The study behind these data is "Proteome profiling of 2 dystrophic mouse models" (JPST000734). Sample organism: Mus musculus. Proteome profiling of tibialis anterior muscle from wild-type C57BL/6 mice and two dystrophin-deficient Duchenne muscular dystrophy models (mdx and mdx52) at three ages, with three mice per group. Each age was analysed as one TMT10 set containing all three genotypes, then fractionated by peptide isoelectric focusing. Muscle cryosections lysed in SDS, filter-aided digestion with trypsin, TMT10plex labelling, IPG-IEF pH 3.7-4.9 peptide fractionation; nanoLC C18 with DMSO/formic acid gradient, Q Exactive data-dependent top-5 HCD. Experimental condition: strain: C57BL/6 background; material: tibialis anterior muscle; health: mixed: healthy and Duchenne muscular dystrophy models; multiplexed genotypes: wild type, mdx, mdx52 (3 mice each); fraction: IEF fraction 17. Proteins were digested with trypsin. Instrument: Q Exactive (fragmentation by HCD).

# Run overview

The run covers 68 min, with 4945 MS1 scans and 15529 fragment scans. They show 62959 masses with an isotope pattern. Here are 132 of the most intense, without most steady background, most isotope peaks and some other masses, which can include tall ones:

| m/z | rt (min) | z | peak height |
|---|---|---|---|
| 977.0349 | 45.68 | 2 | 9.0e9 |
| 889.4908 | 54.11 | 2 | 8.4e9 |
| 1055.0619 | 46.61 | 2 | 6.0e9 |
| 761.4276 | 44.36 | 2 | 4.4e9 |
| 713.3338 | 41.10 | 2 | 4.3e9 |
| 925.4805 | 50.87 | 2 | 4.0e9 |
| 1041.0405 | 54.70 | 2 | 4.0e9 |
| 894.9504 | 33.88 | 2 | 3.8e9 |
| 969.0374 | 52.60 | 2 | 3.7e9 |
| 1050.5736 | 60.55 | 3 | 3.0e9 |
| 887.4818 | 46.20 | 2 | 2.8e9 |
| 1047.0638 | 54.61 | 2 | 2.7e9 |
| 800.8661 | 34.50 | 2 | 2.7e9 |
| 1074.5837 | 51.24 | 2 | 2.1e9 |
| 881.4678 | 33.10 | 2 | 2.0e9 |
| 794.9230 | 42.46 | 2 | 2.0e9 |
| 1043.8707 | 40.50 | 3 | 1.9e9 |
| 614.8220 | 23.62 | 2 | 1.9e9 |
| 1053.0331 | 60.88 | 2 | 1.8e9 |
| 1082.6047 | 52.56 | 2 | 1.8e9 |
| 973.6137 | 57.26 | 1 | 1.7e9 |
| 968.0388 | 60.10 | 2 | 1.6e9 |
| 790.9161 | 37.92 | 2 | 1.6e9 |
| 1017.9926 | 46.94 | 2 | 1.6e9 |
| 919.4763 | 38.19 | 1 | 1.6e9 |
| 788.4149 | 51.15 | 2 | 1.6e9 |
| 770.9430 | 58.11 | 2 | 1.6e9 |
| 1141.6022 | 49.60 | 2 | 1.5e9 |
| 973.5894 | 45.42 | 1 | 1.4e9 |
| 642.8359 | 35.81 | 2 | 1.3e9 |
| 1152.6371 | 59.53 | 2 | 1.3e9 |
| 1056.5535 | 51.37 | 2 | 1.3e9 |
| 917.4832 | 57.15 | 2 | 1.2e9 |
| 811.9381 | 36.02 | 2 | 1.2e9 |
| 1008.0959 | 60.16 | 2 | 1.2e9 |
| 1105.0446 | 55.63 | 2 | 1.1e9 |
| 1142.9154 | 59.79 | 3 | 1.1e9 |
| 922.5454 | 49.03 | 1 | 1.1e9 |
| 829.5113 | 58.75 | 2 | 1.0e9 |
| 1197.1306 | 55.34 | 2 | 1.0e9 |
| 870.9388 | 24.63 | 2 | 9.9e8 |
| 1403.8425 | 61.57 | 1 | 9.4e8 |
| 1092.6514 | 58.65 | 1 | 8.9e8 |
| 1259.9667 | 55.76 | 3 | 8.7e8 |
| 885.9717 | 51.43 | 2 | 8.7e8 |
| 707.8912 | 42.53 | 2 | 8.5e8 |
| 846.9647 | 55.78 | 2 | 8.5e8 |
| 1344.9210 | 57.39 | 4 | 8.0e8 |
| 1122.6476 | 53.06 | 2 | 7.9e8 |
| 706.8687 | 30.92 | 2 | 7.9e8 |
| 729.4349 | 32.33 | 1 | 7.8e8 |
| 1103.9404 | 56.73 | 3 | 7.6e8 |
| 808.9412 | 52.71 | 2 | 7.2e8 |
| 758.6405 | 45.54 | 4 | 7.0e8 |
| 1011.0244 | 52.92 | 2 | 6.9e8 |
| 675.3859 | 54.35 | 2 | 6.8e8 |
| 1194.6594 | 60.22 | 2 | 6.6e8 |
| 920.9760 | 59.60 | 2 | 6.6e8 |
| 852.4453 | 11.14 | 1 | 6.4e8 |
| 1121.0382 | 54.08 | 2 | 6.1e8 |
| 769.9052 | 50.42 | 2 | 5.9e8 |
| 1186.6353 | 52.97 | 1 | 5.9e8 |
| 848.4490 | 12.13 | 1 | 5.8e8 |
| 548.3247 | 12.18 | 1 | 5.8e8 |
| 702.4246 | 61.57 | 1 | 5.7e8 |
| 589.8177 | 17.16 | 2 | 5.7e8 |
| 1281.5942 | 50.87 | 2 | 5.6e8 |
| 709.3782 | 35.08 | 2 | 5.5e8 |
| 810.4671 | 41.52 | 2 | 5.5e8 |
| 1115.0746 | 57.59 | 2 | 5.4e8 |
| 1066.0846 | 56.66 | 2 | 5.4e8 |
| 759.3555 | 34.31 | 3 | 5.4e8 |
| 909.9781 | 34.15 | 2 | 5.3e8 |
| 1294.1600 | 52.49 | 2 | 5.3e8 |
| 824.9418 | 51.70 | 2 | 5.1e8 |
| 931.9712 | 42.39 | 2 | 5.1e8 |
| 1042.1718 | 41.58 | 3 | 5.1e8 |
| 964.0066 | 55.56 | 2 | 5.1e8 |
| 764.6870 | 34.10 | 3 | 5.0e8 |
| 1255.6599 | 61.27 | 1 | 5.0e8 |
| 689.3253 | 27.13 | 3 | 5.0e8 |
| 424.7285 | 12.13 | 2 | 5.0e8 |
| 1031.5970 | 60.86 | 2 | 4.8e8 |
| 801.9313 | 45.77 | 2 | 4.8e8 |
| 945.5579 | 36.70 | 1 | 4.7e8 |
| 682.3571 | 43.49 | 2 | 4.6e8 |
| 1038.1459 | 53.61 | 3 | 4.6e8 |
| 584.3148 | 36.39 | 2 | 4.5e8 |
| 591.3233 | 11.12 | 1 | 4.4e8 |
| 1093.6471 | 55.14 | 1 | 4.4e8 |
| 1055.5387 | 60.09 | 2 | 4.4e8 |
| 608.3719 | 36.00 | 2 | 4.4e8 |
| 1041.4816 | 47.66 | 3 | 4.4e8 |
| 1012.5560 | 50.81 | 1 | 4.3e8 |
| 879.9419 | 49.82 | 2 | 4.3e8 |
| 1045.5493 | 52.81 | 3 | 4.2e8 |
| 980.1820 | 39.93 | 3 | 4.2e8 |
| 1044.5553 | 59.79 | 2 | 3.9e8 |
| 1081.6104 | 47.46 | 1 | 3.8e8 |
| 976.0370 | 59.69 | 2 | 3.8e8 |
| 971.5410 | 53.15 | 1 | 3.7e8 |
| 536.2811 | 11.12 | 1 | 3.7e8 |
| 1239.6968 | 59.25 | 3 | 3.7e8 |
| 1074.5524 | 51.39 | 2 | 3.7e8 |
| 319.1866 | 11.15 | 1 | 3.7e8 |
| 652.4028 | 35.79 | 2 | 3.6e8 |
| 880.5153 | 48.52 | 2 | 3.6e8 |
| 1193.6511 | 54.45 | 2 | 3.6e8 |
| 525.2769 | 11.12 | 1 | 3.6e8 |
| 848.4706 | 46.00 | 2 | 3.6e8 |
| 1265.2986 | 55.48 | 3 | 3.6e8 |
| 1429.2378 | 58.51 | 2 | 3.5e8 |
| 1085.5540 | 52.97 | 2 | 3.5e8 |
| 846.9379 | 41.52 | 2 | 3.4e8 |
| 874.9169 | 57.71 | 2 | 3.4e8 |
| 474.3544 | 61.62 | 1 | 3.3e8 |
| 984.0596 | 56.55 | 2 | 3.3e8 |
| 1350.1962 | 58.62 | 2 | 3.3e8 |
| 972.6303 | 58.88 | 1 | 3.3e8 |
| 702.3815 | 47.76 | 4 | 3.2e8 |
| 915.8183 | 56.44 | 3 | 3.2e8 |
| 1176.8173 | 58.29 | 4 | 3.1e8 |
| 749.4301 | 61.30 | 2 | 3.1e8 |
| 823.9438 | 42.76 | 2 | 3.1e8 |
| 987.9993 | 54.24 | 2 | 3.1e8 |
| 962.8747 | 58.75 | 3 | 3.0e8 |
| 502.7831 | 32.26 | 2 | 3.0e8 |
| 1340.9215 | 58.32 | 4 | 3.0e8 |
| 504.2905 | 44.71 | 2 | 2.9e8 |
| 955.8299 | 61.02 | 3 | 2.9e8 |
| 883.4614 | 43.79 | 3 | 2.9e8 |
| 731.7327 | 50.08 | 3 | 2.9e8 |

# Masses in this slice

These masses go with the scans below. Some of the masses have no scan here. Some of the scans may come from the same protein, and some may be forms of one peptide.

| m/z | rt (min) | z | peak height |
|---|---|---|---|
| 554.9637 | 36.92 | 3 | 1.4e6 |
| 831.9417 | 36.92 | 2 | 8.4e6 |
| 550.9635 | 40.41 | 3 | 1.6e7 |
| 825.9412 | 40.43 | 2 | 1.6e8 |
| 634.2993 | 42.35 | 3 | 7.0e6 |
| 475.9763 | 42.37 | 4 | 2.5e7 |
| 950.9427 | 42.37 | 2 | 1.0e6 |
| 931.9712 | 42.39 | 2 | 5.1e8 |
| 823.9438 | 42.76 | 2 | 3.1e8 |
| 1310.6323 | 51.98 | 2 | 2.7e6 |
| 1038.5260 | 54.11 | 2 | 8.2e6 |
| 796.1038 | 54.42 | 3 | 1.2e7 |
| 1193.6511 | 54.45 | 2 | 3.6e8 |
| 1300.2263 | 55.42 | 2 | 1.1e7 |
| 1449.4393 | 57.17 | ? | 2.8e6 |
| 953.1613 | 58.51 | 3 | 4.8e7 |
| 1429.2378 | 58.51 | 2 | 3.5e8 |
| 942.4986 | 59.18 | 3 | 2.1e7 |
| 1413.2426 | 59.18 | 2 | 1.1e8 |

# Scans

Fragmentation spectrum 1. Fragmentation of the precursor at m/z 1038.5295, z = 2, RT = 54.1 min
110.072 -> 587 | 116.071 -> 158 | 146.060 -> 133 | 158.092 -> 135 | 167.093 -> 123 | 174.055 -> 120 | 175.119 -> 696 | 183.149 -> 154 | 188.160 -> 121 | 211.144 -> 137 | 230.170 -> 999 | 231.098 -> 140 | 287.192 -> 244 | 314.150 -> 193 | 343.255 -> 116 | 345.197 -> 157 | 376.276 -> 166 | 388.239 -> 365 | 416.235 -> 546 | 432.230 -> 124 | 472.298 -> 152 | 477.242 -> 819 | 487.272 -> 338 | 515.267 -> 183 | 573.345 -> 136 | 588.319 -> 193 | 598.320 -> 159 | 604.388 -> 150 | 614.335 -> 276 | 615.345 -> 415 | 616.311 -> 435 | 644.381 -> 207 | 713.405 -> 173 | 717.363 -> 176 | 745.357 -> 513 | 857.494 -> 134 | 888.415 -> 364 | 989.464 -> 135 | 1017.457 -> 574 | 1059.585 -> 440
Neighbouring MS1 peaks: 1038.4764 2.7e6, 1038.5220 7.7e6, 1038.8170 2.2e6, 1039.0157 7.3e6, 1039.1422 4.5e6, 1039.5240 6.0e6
Suggested sequence: (+229.16)-GEAEEE(+14.02)EPFSLPLTER (confidence 0.85) or something unlisted (confidence 0.15)
Annotated peaks: 158.092 = y1-NH3; 175.119 = y1; 183.149 = int LP-CO; 211.144 = int LP; 230.170 = intact tag; 231.098 = int TE; 287.192 = b1; 388.239 = a2; 416.235 = b2; 487.272 = b3; 588.319 = a4; 598.320 = y5-NH3; 615.345 = y5; 616.311 = b4; 717.363 = a5; 745.357 = b5; 888.415 = b6; 989.464 = a7; 1017.457 = b7; 1059.585 = y9

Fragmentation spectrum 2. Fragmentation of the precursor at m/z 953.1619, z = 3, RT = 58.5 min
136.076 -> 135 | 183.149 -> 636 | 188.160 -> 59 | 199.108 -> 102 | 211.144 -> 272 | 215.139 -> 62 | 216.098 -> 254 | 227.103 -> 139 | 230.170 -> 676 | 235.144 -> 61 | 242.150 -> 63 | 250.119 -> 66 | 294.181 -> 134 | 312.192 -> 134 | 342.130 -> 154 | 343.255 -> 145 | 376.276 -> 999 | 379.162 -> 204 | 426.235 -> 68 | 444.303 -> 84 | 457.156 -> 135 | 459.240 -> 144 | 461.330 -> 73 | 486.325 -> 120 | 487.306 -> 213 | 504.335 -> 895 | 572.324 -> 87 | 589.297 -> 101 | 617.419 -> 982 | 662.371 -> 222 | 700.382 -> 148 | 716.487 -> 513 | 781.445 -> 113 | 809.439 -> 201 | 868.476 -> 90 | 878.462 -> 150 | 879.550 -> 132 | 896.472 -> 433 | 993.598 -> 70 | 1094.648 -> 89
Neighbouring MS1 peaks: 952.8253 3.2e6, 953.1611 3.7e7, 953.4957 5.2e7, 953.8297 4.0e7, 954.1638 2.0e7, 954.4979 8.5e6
Suggested sequence: (+229.16)-LTW(+31.99)FSPEDDGGSPITNYVIQK(+229.16) (confidence 0.90)
Annotated peaks: 136.076 = Y immonium; 183.149 = int PI-CO; 199.108 = int PE-CO; 211.144 = int PI; 215.139 = int IT; 216.098 = int TN; 227.103 = int PE; 230.170 = intact tag; 242.150 = int IQ; 294.181 = int PIT-H2O; 312.192 = int PIT; 342.130 = int PED; 343.255 = b1; 376.276 = y1; 379.162 = int TNY; 426.235 = int PITN; 444.303 = b2; 457.156 = int PEDD; 486.325 = y2-H2O; 487.306 = y2-NH3; 504.335 = y2; 589.297 = int PITNY; 617.419 = y3; 662.371 = b3; 716.487 = y4; 781.445 = a4; 809.439 = b4; 868.476 = a5; 878.462 = b5-H2O; 879.550 = y5; 896.472 = b5; 993.598 = y6; 1094.648 = y7

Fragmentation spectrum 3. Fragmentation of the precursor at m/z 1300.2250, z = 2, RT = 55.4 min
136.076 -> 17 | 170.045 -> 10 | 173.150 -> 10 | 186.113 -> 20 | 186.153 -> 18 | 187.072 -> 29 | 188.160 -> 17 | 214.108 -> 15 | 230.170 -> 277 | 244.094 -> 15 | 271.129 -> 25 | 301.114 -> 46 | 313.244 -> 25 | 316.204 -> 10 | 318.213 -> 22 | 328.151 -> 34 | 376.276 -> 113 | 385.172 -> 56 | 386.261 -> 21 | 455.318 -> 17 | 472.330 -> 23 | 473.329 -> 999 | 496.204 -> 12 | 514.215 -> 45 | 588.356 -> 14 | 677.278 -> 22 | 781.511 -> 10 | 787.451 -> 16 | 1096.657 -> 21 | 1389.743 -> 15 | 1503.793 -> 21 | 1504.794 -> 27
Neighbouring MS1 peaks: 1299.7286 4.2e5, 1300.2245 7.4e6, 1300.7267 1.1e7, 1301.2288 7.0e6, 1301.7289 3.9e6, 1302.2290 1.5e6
Suggested sequence: (+229.16)-IGGGEYIELK(+100.02)NPVIAQDPK(+229.16) (confidence 0.35) or something unlisted (confidence 0.65)
Annotated peaks: 136.076 = Y immonium; 187.072 = int GE; 230.170 = intact tag; 244.094 = int QD; 301.114 = int GGGE; 376.276 = y1; 455.318 = y2-H2O; 473.329 = y2; 588.356 = y3; 787.451 = y5; 1096.657 = y8; 1389.743 = b10; 1503.793 = b11; 1504.794 = b11 isotope

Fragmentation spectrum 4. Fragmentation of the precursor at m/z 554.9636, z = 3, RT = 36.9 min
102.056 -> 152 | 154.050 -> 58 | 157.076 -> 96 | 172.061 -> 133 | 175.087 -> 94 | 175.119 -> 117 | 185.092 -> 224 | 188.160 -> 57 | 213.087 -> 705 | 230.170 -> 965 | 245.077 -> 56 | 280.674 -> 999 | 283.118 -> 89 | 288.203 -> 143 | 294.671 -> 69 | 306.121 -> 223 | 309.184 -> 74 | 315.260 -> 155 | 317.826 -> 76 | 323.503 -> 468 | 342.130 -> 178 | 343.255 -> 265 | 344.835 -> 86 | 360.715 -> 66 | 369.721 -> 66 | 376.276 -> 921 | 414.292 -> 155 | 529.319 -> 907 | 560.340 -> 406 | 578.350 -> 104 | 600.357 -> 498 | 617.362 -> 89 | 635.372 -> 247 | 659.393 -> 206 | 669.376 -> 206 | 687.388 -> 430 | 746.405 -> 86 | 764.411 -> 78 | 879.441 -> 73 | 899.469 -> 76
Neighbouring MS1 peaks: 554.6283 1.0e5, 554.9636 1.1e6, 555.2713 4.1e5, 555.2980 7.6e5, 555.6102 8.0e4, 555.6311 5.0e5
Suggested sequence: (+229.16)-IADASPDEGW(+15.99)K(+229.16) (confidence 0.90)
Annotated peaks: 102.056 = E immonium; 185.092 = int SP; 213.087 = int PD; 230.170 = intact tag; 245.077 = int DE; 315.260 = a1; 342.130 = int PDE; 343.255 = b1; 376.276 = y1; 414.292 = b2; 529.319 = b3; 560.340 = y2-H2O; 578.350 = y2; 600.357 = b4; 617.362 = y3-H2O; 635.372 = y3; 659.393 = a5; 669.376 = b5-H2O; 687.388 = b5; 746.405 = y4-H2O; 764.411 = y4; 879.441 = y5; 899.469 = b7

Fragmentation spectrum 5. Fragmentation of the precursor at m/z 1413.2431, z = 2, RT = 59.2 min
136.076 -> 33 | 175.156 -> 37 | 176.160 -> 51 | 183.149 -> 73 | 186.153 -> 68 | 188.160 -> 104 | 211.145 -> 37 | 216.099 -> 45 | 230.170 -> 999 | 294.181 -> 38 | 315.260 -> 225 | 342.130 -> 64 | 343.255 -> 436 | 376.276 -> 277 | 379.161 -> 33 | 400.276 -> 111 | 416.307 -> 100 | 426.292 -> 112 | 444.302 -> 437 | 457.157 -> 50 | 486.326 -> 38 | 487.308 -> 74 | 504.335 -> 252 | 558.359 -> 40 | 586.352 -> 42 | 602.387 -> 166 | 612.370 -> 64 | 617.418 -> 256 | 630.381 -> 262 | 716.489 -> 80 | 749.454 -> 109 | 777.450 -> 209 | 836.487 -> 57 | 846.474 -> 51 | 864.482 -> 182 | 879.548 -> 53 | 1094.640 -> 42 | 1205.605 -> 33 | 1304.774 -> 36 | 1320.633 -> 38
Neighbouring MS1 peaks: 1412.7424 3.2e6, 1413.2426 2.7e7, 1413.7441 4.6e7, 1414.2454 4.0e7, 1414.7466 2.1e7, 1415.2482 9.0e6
Compared with scan 2, the neutral mass is about 31.99 Da lighter. Recurring here: that scan's b1, b2, y1, y2, y3, y4, y5 and y7. Moved by the same mass: scan 2's b3 to 630.381, b4 to 777.450, b5 to 864.482.
Suggested sequence: (+229.16)-LTWFSPEDDGGSPITNYVIQK(+229.16) (confidence 0.99)
Annotated peaks: 136.076 = Y immonium; 183.149 = int PI-CO; 211.145 = int PI; 216.099 = int TN; 230.170 = intact tag; 315.260 = a1; 342.130 = int PED; 343.255 = b1; 376.276 = y1; 379.161 = int TNY; 416.307 = a2; 426.292 = b2-H2O; 444.302 = b2; 457.157 = int PEDD; 486.326 = y2-H2O; 487.308 = y2-NH3; 504.335 = y2; 602.387 = a3; 612.370 = b3-H2O; 617.418 = y3; 630.381 = b3; 716.489 = y4; 749.454 = a4; 777.450 = b4; 836.487 = a5; 846.474 = b5-H2O; 864.482 = b5; 879.548 = y5; 1094.640 = y7; 1205.605 = b8; 1304.774 = y9; 1320.633 = b9

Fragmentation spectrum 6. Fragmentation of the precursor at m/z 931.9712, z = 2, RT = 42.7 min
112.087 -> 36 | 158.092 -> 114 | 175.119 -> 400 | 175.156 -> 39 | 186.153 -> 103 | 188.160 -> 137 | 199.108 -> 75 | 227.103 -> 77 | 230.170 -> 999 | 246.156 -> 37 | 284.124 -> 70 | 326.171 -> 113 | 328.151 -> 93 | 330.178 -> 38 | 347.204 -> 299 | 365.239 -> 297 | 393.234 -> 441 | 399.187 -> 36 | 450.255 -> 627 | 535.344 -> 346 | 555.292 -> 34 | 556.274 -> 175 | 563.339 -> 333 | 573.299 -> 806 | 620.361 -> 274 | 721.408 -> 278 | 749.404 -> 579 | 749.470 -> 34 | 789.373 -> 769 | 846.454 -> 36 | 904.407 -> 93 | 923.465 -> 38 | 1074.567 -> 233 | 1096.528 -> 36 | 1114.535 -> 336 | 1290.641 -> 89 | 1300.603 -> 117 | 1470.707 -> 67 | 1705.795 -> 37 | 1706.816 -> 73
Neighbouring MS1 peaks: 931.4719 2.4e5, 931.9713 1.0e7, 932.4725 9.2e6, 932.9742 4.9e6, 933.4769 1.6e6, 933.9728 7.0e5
Suggested sequence: (+229.16)-YGIGEPLDSEPETAR (confidence 0.99)
Annotated peaks: 112.087 = R-NH3 immonium; 158.092 = y1-NH3; 175.119 = y1; 199.108 = int EP-CO; 227.103 = int EP; 230.170 = intact tag; 246.156 = y2; 284.124 = int GEP; 326.171 = int PLD; 328.151 = int PET; 330.178 = y3-NH3; 347.204 = y3; 365.239 = a1; 393.234 = b1; 399.187 = int PETA; 450.255 = b2; 535.344 = a3; 555.292 = y5-H2O; 556.274 = y5-NH3; 563.339 = b3; 573.299 = y5; 620.361 = b4; 721.408 = a5; 749.404 = b5; 789.373 = y7; 846.454 = b6; 904.407 = y8; 923.465 = precursor-NH3++; 1074.567 = b8; 1096.528 = y10-H2O; 1114.535 = y10; 1290.641 = b10; 1300.603 = y12; 1470.707 = y14

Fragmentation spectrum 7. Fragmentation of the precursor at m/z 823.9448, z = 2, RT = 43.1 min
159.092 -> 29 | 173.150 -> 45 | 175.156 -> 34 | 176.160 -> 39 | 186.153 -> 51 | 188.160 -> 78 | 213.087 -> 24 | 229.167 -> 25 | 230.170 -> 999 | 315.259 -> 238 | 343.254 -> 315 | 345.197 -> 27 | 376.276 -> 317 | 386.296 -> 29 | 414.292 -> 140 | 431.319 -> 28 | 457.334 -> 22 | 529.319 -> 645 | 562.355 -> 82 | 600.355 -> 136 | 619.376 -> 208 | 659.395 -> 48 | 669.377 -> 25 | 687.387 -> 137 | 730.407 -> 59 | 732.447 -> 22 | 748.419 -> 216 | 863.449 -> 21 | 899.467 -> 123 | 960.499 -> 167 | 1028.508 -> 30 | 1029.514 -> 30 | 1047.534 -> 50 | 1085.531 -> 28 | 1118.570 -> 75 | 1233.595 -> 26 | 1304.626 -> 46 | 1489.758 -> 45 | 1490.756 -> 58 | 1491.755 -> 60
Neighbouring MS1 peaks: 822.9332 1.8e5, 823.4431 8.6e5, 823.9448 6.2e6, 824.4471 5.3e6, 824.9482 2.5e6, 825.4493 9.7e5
Against scan 4, the neutral mass is about 15.99 Da lighter. The peaks in common include that scan's b1, b2, b3, b4, b5, b7 and y1. Shifted by that mass: that scan's y2 to 562.355, y3 to 619.376, y4 to 748.419, y5 to 863.449.
Suggested sequence: (+229.16)-IADASPDEGWK(+229.16) (confidence 0.99)
Annotated peaks: 159.092 = W immonium; 213.087 = int PD; 230.170 = intact tag; 315.259 = a1; 343.254 = b1; 376.276 = y1; 386.296 = a2; 414.292 = b2; 529.319 = b3; 562.355 = y2; 600.355 = b4; 619.376 = y3; 659.395 = a5; 669.377 = b5-H2O; 687.387 = b5; 730.407 = y4-H2O; 748.419 = y4; 863.449 = y5; 899.467 = b7; 960.499 = y6; 1028.508 = b8; 1029.514 = y7-H2O; 1047.534 = y7; 1085.531 = b9; 1118.570 = y8; 1233.595 = y9; 1304.626 = y10

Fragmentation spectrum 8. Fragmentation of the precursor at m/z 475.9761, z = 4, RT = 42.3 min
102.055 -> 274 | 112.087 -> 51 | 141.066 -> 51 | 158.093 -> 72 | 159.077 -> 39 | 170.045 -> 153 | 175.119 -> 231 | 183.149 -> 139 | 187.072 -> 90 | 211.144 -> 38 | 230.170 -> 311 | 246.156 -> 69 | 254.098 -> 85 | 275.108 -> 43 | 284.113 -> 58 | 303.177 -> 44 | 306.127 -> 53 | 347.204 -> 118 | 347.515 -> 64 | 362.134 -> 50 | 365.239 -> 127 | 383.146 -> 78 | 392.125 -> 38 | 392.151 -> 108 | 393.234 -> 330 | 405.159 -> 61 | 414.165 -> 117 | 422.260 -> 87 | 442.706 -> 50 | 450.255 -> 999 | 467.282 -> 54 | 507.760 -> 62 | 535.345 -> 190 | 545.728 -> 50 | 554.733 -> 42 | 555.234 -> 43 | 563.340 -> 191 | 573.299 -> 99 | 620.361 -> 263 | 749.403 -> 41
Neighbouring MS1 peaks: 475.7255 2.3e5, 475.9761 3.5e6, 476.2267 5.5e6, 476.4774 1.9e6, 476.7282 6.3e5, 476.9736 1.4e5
Relative to scan 6, the neutral mass is about 37.95 Da heavier. Shared peaks include scan 6's b2, b3, b4, b5, y1, y2, y3 and y5.
Suggested sequence: (+229.16)-YGIGEPLDSEPETAR with a calcium ion in place of two protons (+37.947 Da); the site is not settled (confidence 0.90)
Annotated peaks: 102.055 = E immonium; 112.087 = R-NH3 immonium; 158.093 = y1-NH3; 159.077 = int GE-CO; 175.119 = y1; 183.149 = int PL-CO; 187.072 = int GE; 211.144 = int PL; 230.170 = intact tag; 246.156 = y2; 347.204 = y3; 362.134 = y6-NH3++; 365.239 = a1; 393.234 = b1; 405.159 = y7-H2O++; 414.165 = y7++; 422.260 = a2; 450.255 = b2; 535.345 = a3; 563.340 = b3; 573.299 = y5; 620.361 = b4; 749.403 = b5

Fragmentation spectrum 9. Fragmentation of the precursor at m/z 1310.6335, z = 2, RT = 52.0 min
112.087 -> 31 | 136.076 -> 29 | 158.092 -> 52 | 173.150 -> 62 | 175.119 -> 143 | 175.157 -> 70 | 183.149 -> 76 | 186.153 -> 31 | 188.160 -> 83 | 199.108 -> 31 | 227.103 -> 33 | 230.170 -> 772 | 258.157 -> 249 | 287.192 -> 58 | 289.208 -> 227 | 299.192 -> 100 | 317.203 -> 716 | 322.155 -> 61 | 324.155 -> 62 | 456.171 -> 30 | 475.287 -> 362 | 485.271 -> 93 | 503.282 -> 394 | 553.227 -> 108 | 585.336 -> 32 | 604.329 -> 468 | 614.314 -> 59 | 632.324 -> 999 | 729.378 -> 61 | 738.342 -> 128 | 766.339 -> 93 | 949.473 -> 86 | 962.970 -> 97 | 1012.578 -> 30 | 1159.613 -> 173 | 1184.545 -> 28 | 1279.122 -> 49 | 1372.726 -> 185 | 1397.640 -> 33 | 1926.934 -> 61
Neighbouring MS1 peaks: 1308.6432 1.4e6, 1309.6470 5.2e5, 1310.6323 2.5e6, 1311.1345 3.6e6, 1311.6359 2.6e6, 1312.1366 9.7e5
Suggested sequence: (+229.16)-SWEPPENDGGVPISNYVVEM(+15.99)R (confidence 0.90)
Annotated peaks: 112.087 = R-NH3 immonium; 136.076 = Y immonium; 158.092 = y1-NH3; 175.119 = y1; 199.108 = int EP-CO; 227.103 = int EP; 230.170 = intact tag; 258.157 = y2-CH4SO; 289.208 = a1; 317.203 = b1; 322.155 = y2; 324.155 = int EPP; 456.171 = int PEND; 475.287 = a2; 485.271 = b2-H2O; 503.282 = b2; 553.227 = int PPEND; 585.336 = y5-CH4SO; 604.329 = a3; 614.314 = b3-H2O; 632.324 = b3; 729.378 = b4; 949.473 = y8-CH4SO; 1159.613 = y10-CH4SO; 1184.545 = b8; 1372.726 = y13-CH4SO

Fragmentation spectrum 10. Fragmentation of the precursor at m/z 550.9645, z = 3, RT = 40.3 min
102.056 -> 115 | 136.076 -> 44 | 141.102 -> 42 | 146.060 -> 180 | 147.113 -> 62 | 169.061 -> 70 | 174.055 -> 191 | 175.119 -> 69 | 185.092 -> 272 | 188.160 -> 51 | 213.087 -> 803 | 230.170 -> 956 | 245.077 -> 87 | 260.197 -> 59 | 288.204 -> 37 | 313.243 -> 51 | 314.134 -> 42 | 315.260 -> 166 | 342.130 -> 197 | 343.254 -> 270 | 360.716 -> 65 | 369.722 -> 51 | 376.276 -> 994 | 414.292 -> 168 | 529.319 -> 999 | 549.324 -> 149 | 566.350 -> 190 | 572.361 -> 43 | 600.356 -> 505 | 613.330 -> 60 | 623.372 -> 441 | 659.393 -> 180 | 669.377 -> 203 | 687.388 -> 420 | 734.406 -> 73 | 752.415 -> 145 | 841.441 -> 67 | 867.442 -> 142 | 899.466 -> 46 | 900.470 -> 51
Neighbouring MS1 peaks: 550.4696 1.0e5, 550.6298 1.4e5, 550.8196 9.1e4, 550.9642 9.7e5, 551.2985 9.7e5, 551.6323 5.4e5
Compared with scan 7, the neutral mass is about 4.00 Da heavier. Recurring here: scan 7's b1, b2, b3, b4, b5, b7 and y1. Shifted by that mass: scan 7's y2 to 566.350, y3 to 623.372, y4 to 752.415, y5 to 867.442.
Suggested sequence: (+229.16)-IADASPDEGW(+3.99)K(+229.16) (confidence 0.90)
Annotated peaks: 102.056 = E immonium; 185.092 = int SP; 213.087 = int PD; 230.170 = intact tag; 245.077 = int DE; 315.260 = a1; 342.130 = int PDE; 343.254 = b1; 376.276 = y1; 414.292 = b2; 529.319 = b3; 549.324 = y2-NH3; 566.350 = y2; 572.361 = a4; 600.356 = b4; 623.372 = y3; 659.393 = a5; 669.377 = b5-H2O; 687.388 = b5; 734.406 = y4-H2O; 752.415 = y4; 867.442 = y5; 899.466 = b7; 900.470 = b7 isotope

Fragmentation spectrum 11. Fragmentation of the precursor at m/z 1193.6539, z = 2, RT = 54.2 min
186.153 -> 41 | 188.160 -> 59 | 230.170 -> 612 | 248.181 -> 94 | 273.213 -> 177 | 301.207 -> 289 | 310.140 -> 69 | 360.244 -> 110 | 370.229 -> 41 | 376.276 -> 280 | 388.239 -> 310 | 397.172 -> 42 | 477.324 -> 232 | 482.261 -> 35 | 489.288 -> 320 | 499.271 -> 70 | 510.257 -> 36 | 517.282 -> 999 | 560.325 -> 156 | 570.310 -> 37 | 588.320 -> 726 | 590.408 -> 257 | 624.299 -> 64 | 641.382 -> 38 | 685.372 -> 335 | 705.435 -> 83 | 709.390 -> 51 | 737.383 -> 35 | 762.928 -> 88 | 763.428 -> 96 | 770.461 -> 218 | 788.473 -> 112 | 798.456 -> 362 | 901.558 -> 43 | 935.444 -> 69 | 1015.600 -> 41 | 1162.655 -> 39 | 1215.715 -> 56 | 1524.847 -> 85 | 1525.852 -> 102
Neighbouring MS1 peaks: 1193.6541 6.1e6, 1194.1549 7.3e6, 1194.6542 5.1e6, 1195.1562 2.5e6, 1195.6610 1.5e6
Suggested sequence: (+229.16)-ASEAPLPPDSLNIM(+15.99)DITK(+229.16) (confidence 0.99)
Annotated peaks: 230.170 = intact tag; 273.213 = a1; 301.207 = b1; 310.140 = int PPD; 360.244 = a2; 370.229 = b2-H2O; 376.276 = y1; 388.239 = b2; 397.172 = int PPDS; 477.324 = y2; 489.288 = a3; 499.271 = b3-H2O; 510.257 = int PPDSL; 517.282 = b3; 560.325 = a4; 570.310 = b4-H2O; 588.320 = b4; 590.408 = y3; 624.299 = int PPDSLN; 685.372 = b5; 705.435 = y4; 770.461 = a6; 788.473 = y5-CH4SO; 798.456 = b6; 901.558 = y6-CH4SO; 1015.600 = y7-CH4SO; 1215.715 = y9-CH4SO; 1524.847 = y12-CH4SO; 1525.852 = y12-CH4SO isotope

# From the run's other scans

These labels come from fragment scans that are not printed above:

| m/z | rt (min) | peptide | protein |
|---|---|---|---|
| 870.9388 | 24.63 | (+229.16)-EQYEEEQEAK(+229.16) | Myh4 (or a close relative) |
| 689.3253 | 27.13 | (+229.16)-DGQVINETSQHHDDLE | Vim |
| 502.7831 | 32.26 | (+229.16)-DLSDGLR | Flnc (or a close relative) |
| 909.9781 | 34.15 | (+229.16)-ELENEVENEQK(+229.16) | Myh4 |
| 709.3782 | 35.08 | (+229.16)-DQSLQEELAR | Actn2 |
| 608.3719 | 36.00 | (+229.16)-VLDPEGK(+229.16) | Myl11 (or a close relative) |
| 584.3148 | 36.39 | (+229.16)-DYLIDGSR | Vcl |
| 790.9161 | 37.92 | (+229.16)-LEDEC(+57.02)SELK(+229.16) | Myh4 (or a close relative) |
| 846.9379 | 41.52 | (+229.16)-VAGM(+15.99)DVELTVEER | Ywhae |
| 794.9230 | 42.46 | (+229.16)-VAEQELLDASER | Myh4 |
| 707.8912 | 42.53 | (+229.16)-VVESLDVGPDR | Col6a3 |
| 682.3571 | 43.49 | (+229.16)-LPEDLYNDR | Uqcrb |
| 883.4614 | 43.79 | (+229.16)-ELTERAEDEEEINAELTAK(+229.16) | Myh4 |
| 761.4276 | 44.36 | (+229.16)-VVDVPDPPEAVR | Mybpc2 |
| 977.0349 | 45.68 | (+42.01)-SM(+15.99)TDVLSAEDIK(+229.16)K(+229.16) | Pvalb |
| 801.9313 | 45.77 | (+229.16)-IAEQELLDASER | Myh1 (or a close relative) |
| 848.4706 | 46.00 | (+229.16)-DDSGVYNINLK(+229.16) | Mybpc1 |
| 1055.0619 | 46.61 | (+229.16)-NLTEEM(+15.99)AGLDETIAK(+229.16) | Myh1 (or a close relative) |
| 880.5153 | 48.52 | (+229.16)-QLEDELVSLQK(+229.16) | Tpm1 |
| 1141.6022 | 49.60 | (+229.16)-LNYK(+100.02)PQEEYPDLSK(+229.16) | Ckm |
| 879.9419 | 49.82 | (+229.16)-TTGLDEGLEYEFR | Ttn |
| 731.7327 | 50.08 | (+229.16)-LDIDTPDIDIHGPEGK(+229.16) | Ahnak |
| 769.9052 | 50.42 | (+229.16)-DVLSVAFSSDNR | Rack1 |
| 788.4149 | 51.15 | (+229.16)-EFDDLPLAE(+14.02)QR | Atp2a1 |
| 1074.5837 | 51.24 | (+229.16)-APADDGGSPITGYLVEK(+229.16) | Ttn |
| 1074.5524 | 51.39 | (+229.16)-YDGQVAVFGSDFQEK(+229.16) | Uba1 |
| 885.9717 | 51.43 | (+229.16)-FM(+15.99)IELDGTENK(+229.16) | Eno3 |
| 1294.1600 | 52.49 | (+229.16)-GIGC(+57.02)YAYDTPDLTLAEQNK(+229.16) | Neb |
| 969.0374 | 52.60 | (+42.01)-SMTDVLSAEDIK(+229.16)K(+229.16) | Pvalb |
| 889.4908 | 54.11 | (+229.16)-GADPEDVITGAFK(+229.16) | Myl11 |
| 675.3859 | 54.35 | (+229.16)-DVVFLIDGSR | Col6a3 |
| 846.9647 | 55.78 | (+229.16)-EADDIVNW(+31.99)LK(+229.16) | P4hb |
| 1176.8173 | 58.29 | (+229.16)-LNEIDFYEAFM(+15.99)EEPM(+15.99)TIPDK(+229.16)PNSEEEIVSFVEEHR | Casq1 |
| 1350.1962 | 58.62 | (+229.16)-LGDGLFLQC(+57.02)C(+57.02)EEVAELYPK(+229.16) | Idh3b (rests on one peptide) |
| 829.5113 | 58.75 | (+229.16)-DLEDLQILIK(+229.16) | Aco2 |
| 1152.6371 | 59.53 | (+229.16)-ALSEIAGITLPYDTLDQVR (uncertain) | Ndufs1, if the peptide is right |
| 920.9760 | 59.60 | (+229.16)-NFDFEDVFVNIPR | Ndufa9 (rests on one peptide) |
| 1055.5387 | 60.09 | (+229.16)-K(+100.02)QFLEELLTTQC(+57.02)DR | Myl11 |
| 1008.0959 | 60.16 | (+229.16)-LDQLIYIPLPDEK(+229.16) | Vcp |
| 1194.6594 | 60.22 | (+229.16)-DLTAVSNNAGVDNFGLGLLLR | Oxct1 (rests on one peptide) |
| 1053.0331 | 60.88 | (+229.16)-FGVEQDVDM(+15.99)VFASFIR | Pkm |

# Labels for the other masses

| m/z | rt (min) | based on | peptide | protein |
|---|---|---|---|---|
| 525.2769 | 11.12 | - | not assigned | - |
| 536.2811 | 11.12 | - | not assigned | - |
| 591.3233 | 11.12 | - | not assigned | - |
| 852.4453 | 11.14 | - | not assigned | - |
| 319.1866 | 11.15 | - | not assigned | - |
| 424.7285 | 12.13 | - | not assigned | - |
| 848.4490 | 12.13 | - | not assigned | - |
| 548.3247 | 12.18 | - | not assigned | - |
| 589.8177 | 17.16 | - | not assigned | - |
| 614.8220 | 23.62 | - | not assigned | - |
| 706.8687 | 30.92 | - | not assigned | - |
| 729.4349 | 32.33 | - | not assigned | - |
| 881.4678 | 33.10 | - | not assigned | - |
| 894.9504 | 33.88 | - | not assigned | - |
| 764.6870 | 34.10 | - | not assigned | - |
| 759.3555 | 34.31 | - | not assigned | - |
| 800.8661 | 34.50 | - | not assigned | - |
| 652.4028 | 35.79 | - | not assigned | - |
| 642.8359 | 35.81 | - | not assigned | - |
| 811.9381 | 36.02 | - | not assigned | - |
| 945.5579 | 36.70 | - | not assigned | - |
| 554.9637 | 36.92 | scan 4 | (+229.16)-IADASPDEGW(+15.99)K(+229.16) | Ttn |
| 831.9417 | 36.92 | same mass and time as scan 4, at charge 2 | (+229.16)-IADASPDEGW(+15.99)K(+229.16) | Ttn |
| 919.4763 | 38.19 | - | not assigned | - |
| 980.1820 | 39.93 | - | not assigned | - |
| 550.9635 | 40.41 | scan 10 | (+229.16)-IADASPDEGW(+3.99)K(+229.16) | Ttn |
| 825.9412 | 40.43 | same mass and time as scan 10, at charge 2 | (+229.16)-IADASPDEGW(+3.99)K(+229.16) | Ttn |
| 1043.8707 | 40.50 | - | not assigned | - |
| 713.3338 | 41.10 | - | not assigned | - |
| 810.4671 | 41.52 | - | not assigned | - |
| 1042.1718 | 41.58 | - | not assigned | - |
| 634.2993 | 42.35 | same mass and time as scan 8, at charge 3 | (+229.16)-YGIGEPLDSEPETAR, carrying a calcium ion in place of two protons (+37.947 Da) at an undetermined site | Ttn |
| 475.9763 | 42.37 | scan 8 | (+229.16)-YGIGEPLDSEPETAR plus a calcium ion in place of two protons (+37.947 Da), site not determined | Ttn |
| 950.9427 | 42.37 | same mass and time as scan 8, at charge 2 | (+229.16)-YGIGEPLDSEPETAR with a calcium ion in place of two protons (+37.947 Da); the site is not settled | Ttn |
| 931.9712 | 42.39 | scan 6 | (+229.16)-YGIGEPLDSEPETAR | Ttn |
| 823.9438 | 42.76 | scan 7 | (+229.16)-IADASPDEGWK(+229.16) | Ttn |
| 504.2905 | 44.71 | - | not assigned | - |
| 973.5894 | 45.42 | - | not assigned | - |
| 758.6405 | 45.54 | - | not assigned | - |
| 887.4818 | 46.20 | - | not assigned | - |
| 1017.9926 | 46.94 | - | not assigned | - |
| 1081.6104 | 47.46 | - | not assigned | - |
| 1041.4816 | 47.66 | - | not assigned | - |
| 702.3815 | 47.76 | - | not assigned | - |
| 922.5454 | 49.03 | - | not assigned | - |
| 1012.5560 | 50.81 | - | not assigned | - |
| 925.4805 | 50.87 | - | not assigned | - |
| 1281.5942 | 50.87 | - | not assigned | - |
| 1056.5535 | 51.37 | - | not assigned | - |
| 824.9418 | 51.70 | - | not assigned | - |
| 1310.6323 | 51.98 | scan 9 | (+229.16)-SWEPPENDGGVPISNYVVEM(+15.99)R | Ttn |
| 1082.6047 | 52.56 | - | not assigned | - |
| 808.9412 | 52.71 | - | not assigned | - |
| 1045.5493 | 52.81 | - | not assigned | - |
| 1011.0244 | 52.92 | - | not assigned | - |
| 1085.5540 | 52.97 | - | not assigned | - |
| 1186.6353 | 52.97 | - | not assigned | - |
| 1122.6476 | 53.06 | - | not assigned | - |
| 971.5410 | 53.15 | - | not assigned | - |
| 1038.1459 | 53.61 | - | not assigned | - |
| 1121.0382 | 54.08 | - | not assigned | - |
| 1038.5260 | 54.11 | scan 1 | (+229.16)-GEAEEE(+14.02)EPFSLPLTER | Ttn |
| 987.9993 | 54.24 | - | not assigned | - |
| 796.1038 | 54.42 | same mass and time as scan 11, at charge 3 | (+229.16)-ASEAPLPPDSLNIM(+15.99)DITK(+229.16) | Ttn |
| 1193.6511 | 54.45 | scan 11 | (+229.16)-ASEAPLPPDSLNIM(+15.99)DITK(+229.16) | Ttn |
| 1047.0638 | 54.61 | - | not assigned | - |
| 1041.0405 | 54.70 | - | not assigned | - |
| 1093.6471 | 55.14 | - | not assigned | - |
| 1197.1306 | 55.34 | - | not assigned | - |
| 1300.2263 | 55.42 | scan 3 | (+229.16)-IGGGEYIELK(+100.02)NPVIAQDPK(+229.16) (only a guess) | Ttn, if the peptide is right |
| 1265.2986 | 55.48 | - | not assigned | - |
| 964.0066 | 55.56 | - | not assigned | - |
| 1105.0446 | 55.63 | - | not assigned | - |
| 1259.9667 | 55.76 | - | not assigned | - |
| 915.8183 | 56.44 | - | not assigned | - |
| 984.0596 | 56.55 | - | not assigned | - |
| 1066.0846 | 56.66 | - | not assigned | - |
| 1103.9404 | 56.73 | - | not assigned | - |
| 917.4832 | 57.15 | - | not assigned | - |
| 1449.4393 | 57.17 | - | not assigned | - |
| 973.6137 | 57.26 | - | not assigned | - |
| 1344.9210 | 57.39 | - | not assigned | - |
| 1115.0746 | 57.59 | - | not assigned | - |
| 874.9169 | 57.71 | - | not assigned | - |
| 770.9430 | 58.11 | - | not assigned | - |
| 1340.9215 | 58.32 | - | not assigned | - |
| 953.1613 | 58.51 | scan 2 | (+229.16)-LTW(+31.99)FSPEDDGGSPITNYVIQK(+229.16) | Ttn |
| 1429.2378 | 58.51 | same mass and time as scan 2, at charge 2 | (+229.16)-LTW(+31.99)FSPEDDGGSPITNYVIQK(+229.16) | Ttn |
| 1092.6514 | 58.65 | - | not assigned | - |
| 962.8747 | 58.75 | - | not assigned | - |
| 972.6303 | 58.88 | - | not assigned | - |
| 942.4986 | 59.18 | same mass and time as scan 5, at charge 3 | (+229.16)-LTWFSPEDDGGSPITNYVIQK(+229.16) | Ttn |
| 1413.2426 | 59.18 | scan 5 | (+229.16)-LTWFSPEDDGGSPITNYVIQK(+229.16) | Ttn |
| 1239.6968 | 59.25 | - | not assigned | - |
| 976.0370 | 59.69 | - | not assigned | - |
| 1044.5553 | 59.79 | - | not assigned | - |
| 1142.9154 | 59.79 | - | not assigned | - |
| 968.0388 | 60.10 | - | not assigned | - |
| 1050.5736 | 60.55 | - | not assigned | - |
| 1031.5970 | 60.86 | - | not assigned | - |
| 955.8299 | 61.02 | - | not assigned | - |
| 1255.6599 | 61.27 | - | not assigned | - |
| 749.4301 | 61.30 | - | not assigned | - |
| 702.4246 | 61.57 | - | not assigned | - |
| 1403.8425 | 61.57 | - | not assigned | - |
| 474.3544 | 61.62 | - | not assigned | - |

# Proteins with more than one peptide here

- Scans 1, 2, 4, 5, 6, 7, 8, 9, 10 and 11: 6 peptides of Titin (Ttn, A2ASS6). These scans cover residues 16527-16542, 18086-18100, 18424-18444, 20328-20338, 22750-22767 and 22968-22988 of its 35213 residues. Scan 3 may belong here too.